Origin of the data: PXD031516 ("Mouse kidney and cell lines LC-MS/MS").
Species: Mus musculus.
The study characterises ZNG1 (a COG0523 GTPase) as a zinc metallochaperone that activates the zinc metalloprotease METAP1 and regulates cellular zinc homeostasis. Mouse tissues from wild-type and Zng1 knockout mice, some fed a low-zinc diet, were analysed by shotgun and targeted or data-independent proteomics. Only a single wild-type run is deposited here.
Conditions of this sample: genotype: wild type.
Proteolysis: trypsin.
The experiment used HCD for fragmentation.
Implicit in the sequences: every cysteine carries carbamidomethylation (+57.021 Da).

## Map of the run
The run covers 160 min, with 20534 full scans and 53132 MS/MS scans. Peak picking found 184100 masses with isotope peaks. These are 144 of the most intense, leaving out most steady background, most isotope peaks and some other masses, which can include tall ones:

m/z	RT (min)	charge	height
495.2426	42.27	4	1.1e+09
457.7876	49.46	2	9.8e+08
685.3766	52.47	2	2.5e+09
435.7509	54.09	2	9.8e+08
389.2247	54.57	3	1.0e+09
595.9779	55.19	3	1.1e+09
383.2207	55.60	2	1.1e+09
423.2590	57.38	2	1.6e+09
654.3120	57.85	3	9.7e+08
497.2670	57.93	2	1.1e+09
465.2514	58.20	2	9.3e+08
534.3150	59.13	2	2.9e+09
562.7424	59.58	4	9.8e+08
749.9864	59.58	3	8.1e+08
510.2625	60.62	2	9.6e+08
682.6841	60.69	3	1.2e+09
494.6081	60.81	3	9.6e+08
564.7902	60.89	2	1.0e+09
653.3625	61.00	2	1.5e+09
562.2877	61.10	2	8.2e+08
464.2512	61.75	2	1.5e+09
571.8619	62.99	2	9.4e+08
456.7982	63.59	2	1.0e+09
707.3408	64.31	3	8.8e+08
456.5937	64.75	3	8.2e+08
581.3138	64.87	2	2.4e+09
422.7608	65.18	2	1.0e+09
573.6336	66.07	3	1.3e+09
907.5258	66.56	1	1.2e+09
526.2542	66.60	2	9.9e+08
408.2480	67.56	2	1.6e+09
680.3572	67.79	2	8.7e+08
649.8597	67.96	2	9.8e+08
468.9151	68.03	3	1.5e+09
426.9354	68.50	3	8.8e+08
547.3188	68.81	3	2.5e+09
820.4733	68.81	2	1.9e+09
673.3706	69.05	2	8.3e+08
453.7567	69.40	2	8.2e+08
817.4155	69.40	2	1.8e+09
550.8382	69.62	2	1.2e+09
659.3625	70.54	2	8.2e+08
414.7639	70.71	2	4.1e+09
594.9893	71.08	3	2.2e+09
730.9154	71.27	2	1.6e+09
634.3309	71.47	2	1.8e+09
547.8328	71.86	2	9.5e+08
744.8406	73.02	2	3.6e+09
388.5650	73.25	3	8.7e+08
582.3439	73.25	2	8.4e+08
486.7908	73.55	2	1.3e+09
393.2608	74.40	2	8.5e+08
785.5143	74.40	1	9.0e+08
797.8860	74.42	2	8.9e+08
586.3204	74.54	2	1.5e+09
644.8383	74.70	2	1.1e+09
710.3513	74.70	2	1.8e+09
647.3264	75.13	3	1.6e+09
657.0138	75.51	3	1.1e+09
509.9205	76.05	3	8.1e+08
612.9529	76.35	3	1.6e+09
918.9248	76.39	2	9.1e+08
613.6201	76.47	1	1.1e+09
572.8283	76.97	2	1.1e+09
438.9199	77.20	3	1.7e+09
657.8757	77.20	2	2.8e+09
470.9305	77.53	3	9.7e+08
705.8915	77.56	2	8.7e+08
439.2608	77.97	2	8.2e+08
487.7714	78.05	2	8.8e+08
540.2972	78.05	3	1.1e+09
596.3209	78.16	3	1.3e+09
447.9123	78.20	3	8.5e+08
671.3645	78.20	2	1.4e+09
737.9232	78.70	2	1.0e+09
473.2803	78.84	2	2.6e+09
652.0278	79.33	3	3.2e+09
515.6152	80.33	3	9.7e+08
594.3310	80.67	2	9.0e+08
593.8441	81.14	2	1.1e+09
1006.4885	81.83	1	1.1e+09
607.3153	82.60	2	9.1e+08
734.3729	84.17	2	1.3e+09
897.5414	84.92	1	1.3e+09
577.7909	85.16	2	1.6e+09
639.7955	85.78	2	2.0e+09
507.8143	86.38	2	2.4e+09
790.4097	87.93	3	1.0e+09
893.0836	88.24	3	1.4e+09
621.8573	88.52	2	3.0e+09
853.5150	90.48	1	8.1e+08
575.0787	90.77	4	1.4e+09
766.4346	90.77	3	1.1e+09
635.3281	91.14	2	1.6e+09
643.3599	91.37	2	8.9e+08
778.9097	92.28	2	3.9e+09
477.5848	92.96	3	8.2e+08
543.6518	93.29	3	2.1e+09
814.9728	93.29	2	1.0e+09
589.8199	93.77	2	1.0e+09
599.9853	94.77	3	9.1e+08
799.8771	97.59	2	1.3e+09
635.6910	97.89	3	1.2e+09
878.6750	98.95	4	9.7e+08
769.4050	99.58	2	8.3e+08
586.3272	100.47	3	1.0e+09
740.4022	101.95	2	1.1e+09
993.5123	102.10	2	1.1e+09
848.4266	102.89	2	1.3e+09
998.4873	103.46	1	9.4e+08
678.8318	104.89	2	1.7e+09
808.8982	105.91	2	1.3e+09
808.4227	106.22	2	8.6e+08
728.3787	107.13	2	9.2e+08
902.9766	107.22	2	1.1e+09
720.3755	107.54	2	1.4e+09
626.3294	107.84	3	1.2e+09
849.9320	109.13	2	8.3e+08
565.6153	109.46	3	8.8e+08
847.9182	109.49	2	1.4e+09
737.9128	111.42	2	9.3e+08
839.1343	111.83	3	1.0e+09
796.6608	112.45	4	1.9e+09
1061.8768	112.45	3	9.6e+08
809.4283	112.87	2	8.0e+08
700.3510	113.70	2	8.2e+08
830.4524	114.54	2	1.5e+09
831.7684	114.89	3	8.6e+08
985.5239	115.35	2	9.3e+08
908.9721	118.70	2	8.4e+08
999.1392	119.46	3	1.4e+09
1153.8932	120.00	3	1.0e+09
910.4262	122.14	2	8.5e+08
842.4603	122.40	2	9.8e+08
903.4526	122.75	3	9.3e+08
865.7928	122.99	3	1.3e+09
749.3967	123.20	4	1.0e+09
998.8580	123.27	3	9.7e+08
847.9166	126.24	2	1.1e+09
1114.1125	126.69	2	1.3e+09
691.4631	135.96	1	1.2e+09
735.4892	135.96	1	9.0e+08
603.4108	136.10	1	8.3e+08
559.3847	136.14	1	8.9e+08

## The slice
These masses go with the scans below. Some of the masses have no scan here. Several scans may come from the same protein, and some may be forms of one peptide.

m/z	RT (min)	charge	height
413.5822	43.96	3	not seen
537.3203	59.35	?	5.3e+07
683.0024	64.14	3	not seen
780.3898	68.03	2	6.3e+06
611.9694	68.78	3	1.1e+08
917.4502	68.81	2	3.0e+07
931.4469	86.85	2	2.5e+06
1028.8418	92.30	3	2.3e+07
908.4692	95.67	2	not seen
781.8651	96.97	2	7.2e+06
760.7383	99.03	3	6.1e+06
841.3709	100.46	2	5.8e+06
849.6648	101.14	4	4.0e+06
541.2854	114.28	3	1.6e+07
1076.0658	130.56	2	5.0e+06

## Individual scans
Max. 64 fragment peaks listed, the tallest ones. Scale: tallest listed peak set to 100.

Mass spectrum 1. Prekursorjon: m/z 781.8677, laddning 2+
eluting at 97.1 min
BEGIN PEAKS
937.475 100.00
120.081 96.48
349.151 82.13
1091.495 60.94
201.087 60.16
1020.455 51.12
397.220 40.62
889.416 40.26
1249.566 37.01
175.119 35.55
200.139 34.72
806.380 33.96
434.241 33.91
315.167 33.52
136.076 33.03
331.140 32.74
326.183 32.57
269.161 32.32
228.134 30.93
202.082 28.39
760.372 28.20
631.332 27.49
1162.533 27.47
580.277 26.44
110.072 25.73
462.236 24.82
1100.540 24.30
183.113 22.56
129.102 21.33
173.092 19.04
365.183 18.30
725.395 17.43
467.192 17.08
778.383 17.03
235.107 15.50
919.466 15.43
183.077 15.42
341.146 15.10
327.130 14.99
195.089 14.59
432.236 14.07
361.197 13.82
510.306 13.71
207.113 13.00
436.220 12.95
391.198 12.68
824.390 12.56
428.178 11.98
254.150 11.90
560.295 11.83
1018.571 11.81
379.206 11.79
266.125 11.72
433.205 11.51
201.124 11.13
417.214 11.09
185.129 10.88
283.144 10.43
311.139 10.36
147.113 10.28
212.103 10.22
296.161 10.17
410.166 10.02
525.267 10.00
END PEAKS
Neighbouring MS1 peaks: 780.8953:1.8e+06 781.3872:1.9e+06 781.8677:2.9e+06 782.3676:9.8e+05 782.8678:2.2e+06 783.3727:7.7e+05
Peptide call: EALSAAMEEAQAWR (prob. 0.99)
Peak assignments: y9+ = 1091.50, b2+ = 201.09, y8+ = 1020.46, y7+ = 889.42, y11+ = 1249.57, y1+ = 175.12, y6+ = 760.37, y5+ = 631.33, y10+ = 1162.53, a2+ = 173.09, b2-H2O+ = 183.08, y3+ = 432.24, y2+ = 361.20, y4+ = 560.30, b3-H2O+ = 296.16, b6-H2O+ = 525.27
Further peaks fit a co-eluting peptide: FSNLYPDNTLAGHI (2+, m/z 781.39): b2+ = 235.11, y2+ = 269.16, y3+ = 326.18, b3+ = 349.15, y4+ = 397.22, b4+ = 462.24, y5+ = 510.31, y7+ = 725.40, y9+ = 937.48, y10+ = 1100.54

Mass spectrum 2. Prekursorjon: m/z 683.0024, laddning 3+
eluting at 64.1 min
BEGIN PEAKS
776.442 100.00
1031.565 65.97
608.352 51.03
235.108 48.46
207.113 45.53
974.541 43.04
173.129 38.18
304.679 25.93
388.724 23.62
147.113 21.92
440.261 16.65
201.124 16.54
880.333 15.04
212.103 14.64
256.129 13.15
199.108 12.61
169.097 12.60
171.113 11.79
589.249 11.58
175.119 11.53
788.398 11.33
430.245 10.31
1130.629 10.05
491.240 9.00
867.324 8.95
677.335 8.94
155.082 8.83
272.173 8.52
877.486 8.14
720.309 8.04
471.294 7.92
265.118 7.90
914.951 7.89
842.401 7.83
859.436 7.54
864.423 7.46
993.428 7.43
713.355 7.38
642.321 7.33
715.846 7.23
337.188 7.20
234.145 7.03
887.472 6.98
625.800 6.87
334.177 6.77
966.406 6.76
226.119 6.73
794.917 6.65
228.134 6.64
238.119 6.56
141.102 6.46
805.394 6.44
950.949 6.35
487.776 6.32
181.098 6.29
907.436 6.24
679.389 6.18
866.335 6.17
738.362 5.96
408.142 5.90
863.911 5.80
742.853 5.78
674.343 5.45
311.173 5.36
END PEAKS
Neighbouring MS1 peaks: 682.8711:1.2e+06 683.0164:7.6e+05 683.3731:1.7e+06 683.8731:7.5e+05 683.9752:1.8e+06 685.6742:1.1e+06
Peptide call: RQVEEAEEEIDRLESSK (prob. 0.90)
Peak assignments: y1+ = 147.11, prec-NH3+++ = 677.34, b7+ = 842.40, b6+ = 713.36, b5+ = 642.32, y2+ = 234.15, b16++ = 950.95, b15++ = 907.44, b14++ = 863.91, b12++ = 742.85

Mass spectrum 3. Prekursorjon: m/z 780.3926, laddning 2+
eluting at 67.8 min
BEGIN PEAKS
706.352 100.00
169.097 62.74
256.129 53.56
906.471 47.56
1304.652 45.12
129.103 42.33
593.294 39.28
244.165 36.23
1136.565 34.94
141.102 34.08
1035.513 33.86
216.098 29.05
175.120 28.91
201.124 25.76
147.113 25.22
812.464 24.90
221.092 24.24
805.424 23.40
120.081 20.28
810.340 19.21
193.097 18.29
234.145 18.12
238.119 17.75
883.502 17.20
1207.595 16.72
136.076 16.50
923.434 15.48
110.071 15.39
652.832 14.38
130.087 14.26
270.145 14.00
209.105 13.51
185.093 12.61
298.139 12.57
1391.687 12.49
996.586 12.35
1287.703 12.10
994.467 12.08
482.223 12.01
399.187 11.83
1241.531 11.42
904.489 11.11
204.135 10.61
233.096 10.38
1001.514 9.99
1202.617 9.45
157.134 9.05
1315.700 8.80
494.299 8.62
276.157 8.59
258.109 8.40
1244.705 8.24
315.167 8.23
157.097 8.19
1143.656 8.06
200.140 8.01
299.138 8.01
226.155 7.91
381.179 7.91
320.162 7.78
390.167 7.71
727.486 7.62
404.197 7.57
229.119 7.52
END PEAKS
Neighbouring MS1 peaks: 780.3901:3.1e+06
Peptide call: PASPATETVPAFSER (prob. 0.90)
Peak assignments: y6+ = 706.35, b2+ = 169.10, b3+ = 256.13, y8+ = 906.47, y12+ = 1304.65, y10+ = 1136.57, a2+ = 141.10, y9+ = 1035.51, y1+ = 175.12, internal TV = 201.12, y7+ = 805.42, imm. F = 120.08, b3-H2O+ = 238.12, y11+ = 1207.60, y12++ = 652.83, internal PAT = 270.15, internal SP = 185.09, y13+ = 1391.69, internal PATE = 399.19, internal SP-CO = 157.10
Further peaks fit a co-eluting peptide: GYVSCALGCPYEGK (2+, m/z 780.85): y1+ = 147.11, y2+ = 204.14, b2+ = 221.09, b3+ = 320.16, y5+ = 593.29, y8+ = 923.43, y9+ = 994.47, y11+ = 1241.53

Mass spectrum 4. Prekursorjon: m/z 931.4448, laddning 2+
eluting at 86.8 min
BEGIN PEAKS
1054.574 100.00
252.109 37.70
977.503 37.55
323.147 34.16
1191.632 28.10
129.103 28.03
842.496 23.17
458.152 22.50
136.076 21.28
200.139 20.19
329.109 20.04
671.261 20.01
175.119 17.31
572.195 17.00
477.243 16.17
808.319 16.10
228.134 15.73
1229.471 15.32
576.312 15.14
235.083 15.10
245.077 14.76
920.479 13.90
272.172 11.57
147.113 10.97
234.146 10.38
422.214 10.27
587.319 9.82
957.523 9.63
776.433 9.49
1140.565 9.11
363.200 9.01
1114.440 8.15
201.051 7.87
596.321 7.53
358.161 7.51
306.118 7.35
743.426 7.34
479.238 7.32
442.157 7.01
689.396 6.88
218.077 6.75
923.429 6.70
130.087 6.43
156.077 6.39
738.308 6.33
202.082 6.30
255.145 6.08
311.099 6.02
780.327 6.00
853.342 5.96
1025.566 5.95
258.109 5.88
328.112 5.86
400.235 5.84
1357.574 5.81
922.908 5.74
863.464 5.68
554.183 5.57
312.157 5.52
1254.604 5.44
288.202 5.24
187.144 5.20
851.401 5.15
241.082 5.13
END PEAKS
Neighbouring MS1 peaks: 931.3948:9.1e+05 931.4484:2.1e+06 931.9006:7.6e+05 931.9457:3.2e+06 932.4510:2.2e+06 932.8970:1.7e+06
Peptide call: [Formyl]-GDQENVHPDVMLVQPR (prob. 0.90)
Peak assignments: y9+ = 1054.57, y10+ = 1191.63, y7+ = 842.50, b4+ = 458.15, internal VQ-CO = 200.14, b3+ = 329.11, b6+ = 671.26, y1+ = 175.12, b5+ = 572.20, b7+ = 808.32, internal VQ = 228.13, y2+ = 272.17, y10-H2O++ = 587.32, y8+ = 957.52, b2+ = 201.05, y10++ = 596.32, y6+ = 743.43, y2-NH3+ = 255.15, b3-H2O+ = 311.10, a7+ = 780.33, internal QE = 258.11, y3+ = 400.24, b5-H2O+ = 554.18, internal PDV = 312.16

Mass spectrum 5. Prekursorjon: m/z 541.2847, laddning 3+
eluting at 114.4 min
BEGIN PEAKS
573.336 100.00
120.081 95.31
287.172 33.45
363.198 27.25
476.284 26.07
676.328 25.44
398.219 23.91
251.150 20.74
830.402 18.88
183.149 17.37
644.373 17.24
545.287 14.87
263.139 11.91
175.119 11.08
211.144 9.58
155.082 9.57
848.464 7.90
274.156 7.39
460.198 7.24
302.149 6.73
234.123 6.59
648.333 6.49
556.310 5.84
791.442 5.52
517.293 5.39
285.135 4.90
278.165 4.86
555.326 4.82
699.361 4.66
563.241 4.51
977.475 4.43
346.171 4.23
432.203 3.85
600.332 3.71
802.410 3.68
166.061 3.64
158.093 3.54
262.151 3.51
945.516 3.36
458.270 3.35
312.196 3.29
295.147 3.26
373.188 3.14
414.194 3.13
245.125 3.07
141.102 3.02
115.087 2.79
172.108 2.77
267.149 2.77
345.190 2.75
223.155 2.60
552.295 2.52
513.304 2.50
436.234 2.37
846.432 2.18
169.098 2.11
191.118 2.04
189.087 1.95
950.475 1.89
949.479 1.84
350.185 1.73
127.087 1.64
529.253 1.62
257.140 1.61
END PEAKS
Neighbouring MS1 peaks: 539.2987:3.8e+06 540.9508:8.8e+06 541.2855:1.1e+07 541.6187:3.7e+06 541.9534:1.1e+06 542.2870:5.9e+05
Peptide call: unknown

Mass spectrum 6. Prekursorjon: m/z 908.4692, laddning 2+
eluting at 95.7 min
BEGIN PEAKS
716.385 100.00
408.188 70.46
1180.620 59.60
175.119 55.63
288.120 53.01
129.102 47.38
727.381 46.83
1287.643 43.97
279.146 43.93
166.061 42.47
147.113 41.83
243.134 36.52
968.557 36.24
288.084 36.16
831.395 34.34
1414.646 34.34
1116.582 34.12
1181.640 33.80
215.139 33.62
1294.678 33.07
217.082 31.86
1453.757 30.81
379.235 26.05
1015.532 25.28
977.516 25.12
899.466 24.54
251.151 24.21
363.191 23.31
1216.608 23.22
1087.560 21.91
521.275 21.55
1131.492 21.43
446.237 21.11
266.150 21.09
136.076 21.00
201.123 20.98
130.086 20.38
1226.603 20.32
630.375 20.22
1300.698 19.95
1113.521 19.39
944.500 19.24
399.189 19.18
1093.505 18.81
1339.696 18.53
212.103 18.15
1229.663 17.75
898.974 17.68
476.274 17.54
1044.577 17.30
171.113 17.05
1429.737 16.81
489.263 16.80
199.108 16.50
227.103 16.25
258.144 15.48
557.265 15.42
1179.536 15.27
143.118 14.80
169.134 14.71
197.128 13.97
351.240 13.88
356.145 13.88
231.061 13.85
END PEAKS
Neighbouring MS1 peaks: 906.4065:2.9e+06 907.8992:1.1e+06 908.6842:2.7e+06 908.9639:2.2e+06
Peptide call: TDAVEALTALN[Deamidated]HYQIR (prob. 0.98)
Peak assignments: y5+ = 716.39, y1+ = 175.12, b3+ = 288.12, y9+ = 1116.58, b2+ = 217.08, y8+ = 1015.53, prec-H2O++ = 899.47, imm. Y = 136.08, y11+ = 1300.70, y7+ = 944.50, y10+ = 1229.66, y12+ = 1429.74

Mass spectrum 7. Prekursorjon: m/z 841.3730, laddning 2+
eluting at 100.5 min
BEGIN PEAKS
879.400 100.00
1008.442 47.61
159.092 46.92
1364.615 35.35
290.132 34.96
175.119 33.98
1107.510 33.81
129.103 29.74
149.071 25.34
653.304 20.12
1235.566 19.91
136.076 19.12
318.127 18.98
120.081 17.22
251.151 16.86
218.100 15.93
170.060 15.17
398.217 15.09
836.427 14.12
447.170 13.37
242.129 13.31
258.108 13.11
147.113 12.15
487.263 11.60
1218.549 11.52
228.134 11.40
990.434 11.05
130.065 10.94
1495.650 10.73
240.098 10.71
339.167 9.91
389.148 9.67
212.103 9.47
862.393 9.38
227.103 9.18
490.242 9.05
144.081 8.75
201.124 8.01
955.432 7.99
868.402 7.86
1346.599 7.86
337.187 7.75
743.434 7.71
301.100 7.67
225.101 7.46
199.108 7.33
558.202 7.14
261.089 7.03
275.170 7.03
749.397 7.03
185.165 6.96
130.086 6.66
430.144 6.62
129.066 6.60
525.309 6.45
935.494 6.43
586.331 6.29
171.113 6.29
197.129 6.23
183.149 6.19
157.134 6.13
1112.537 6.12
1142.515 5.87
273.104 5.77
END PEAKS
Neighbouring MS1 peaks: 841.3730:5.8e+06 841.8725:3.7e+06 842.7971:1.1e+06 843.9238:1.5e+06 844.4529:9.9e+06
Peptide call: WMEQVEPEYWER (prob. 0.99)
Peak assignments: y6+ = 879.40, y7+ = 1008.44, imm. W = 159.09, y10+ = 1364.62, a2+ = 290.13, y1+ = 175.12, y8+ = 1107.51, y4+ = 653.30, y9+ = 1235.57, imm. Y = 136.08, b2+ = 318.13, b3+ = 447.17, internal EQ = 258.11, y9-NH3+ = 1218.55, internal QV = 228.13, y7-H2O+ = 990.43, y11+ = 1495.65, internal EQ-H2O = 240.10, internal MEQ = 389.15, internal EP = 227.10, y3+ = 490.24, y10-H2O+ = 1346.60, internal EP-CO = 199.11, b4-NH3+ = 558.20, internal ME = 261.09

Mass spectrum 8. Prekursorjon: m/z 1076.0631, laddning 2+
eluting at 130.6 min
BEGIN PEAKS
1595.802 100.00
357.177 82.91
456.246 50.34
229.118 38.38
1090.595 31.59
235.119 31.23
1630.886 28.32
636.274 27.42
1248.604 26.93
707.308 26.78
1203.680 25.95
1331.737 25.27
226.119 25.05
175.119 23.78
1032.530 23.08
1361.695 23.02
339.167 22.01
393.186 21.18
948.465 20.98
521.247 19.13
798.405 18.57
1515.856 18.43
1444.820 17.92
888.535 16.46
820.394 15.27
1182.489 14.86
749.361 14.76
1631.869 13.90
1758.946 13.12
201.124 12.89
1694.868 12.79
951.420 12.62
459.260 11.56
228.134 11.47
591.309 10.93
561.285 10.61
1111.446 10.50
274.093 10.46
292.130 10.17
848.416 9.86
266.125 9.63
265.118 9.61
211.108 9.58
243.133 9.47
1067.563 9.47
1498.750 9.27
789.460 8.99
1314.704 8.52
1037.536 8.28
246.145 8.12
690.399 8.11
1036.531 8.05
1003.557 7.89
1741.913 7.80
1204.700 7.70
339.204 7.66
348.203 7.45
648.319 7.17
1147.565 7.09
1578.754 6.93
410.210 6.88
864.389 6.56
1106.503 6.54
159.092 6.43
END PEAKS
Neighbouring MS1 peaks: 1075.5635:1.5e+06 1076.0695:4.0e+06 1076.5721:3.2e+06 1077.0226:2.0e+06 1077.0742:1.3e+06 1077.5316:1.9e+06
Peptide call: [Formyl]-VQHQDALQISDVVMASLLR (prob. 0.75)
Peak assignments: y10+ = 1090.60, y15+ = 1630.89, b5+ = 636.27, b6+ = 707.31, y11+ = 1203.68, y12+ = 1331.74, y1+ = 175.12, b3+ = 393.19, b4+ = 521.25, y14+ = 1515.86, y13+ = 1444.82, y8+ = 888.54, b7+ = 820.39, y16+ = 1758.95, a2+ = 228.13, y7+ = 789.46, y12-NH3+ = 1314.70, y6+ = 690.40, y9+ = 1003.56, y16-NH3+ = 1741.91

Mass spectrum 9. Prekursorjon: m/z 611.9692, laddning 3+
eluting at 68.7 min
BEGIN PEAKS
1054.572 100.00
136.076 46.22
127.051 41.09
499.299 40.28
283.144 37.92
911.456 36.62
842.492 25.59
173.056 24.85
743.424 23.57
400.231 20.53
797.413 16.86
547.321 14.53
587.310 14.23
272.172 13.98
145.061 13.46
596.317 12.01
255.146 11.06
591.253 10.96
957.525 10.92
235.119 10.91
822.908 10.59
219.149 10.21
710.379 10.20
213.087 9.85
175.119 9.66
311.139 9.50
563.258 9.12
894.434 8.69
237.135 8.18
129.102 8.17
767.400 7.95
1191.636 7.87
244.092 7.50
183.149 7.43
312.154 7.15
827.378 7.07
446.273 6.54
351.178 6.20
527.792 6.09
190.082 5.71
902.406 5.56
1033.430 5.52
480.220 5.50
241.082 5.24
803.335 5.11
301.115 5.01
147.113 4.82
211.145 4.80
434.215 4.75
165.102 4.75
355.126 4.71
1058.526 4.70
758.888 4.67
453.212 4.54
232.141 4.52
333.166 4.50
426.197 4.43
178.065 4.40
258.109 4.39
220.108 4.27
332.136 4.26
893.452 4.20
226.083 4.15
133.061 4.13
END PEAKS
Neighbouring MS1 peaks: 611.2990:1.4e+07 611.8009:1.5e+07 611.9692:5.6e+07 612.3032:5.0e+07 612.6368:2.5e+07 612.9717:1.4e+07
Against scan 4, the neutral mass is about 27.99 Da lighter. The peaks in common include scan 4's y2+, y3+, y6+, y7+, y8+, y9+, y10+ and y10++. Shifted by that mass: scan 4's b2+ to 173.06, b3+ to 301.12.
Peptide call: GDQENVHPDVMLVQPR (prob. 0.99)
Peak assignments: y9+ = 1054.57, y4+ = 499.30, y7+ = 842.49, b2+ = 173.06, y6+ = 743.42, y3+ = 400.23, y10-H2O++ = 587.31, y2+ = 272.17, a2+ = 145.06, y10++ = 596.32, y2-NH3+ = 255.15, y8+ = 957.53, internal HP = 235.12, y14-NH3++ = 822.91, internal PD = 213.09, y1+ = 175.12, internal VH = 237.14, y13++ = 767.40, y10+ = 1191.64, internal DQ = 244.09, internal PDV = 312.15, internal NVH = 351.18, y9++ = 527.79, internal ENVH = 480.22, b3+ = 301.12, y13-NH3++ = 758.89, internal QE = 258.11
Further peaks fit a co-eluting peptide: YFNSYTLTGR (2+, m/z 611.30): y2+ = 232.14, b2+ = 311.14, y4+ = 446.27, y5+ = 547.32, y7+ = 797.41, y8+ = 911.46, y9+ = 1058.53

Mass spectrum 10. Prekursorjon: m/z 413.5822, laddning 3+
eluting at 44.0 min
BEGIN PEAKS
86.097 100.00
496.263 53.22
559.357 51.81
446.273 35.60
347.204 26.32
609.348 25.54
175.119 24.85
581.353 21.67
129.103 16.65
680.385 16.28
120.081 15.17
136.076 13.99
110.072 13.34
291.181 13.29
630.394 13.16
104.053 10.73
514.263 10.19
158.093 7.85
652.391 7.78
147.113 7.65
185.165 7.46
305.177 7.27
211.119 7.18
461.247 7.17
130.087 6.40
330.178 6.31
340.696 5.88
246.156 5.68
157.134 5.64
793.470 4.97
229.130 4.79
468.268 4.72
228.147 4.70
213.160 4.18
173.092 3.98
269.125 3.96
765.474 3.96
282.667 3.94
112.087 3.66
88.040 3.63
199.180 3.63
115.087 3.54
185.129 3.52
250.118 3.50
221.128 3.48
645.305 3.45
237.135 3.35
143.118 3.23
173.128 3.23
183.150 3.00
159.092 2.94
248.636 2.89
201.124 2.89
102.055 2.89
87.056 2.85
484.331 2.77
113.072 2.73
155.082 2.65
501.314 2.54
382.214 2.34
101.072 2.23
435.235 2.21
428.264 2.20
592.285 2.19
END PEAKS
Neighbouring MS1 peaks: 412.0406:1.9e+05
Peptide call: ARPGNIALVTAR (prob. 0.99)
Peak assignments: imm. L/I = 86.10, b5+ = 496.26, y5+ = 559.36, y4+ = 446.27, y3+ = 347.20, b6+ = 609.35, y1+ = 175.12, a6+ = 581.35, b7+ = 680.39, y6+ = 630.39, y1-NH3+ = 158.09, a7+ = 652.39, internal LV-CO = 185.17, b6++ = 305.18, b2-NH3+ = 211.12, y3-NH3+ = 330.18, b7++ = 340.70, y2+ = 246.16, internal IA-CO = 157.13, b8+ = 793.47, y2-NH3+ = 229.13, a5+ = 468.27, b2+ = 228.15, internal LV = 213.16, internal TA = 173.09, internal PGN = 269.13, a8+ = 765.47, imm. R-NH3 = 112.09, internal IA = 185.13, internal VT-CO = 173.13, b5++ = 248.64, internal VT = 201.12, imm. N = 87.06, internal PG = 155.08, y4-H2O+ = 428.26

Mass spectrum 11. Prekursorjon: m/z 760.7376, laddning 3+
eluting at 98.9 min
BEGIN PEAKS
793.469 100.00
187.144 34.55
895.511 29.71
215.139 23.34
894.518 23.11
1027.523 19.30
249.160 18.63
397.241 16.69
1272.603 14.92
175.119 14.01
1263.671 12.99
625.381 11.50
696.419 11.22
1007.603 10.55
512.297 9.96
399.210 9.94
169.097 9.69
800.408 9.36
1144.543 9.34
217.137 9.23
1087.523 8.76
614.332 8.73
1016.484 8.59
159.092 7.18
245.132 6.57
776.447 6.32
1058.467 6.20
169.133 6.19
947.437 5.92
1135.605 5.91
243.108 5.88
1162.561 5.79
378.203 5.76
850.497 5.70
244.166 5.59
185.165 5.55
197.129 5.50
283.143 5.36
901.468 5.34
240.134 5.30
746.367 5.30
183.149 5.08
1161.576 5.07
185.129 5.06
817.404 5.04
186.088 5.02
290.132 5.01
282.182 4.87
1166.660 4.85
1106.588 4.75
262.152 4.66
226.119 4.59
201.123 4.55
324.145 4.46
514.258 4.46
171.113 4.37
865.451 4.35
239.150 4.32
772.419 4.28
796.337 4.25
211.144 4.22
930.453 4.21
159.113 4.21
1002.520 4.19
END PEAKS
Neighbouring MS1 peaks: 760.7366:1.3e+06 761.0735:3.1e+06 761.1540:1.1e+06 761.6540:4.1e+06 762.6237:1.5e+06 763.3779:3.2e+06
Peptide call: YISDSPILQQFQHNIHLAR (prob. 0.60)
Peak assignments: a2+ = 249.16, y1+ = 175.12, y10+ = 1263.67, y9+ = 1135.61, y17++ = 1002.52

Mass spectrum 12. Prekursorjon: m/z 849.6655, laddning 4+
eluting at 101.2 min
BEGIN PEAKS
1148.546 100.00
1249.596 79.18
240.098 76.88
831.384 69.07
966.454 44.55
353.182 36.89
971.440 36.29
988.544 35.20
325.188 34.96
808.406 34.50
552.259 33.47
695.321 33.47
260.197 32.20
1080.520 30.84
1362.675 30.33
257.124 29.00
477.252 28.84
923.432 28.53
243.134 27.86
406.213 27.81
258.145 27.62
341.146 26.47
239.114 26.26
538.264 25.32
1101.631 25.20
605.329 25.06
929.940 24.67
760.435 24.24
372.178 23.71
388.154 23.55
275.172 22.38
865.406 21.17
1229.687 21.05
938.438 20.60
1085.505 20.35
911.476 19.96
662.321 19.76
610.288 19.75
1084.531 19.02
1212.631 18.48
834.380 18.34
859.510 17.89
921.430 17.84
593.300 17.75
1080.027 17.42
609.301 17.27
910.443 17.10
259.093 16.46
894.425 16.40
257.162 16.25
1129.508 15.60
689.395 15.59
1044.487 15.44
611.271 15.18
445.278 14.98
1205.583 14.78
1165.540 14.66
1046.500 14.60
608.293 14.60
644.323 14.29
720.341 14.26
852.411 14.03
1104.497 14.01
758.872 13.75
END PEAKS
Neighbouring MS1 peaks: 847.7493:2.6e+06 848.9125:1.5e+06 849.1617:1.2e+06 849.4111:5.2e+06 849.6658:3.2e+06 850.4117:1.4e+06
Peptide call: QQIEELENHLATQASNSHITPQDLSMAMQK at M+3 (prob. 0.98)
Peak assignments: y10+ = 1148.55, y11+ = 1249.60, b2-NH3+ = 240.10, b8-H2O+ = 966.45, b3-NH3+ = 353.18, y7+ = 808.41, b9-H2O++ = 552.26, y6+ = 695.32, y12+ = 1362.68, b2+ = 257.12, y4+ = 477.25, y8+ = 923.43, internal IE = 243.13, y3+ = 406.21, y2-NH3+ = 258.15, internal PQD = 341.15, b2-H2O+ = 239.11, y17++ = 929.94, internal IEE = 372.18, y2+ = 275.17, b17-H2O++ = 938.44, b5-H2O+ = 610.29, y17-NH3++ = 921.43, y5+ 13C = 609.30, internal EE = 259.09, y16++ = 894.43, y2-H2O+ = 257.16, y19++ = 1044.49, b5-NH3+ = 611.27, y5+ = 608.29, b11-H2O++ = 644.32, y20+++ = 720.34, b7-H2O+ = 852.41, b9-NH3+ = 1104.50, b13-H2O++ = 758.87

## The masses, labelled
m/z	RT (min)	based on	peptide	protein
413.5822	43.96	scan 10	ARPGNIALVTAR	Ccdc137
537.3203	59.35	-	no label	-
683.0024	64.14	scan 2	RQVEEAEEEIDRLESSK	Cgnl1
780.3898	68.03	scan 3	PASPATETVPAFSER	-
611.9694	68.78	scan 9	GDQENVHPDVMLVQPR	Kpnb1
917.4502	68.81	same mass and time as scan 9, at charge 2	GDQENVHPDVMLVQPR	Kpnb1
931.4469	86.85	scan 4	[Formyl]-GDQENVHPDVMLVQPR	Kpnb1
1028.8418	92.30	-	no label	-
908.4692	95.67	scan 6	TDAVEALTALN[Deamidated]HYQIR	Hnrnpll
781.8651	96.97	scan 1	EALSAAMEEAQAWR	Grb7
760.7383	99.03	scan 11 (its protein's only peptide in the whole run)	YISDSPILQQFQHNIHLAR (uncertain)	Nmnat3, if the peptide is right (rests on one peptide)
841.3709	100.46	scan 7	WMEQVEPEYWER	MHC H-2Dr
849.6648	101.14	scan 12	QQIEELENHLATQASNSHITPQDLSMAMQK at M+3	Nup58
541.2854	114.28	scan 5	no label	-
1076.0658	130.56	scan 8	[Formyl]-VQHQDALQISDVVMASLLR (uncertain)	Kpnb1, if the peptide is right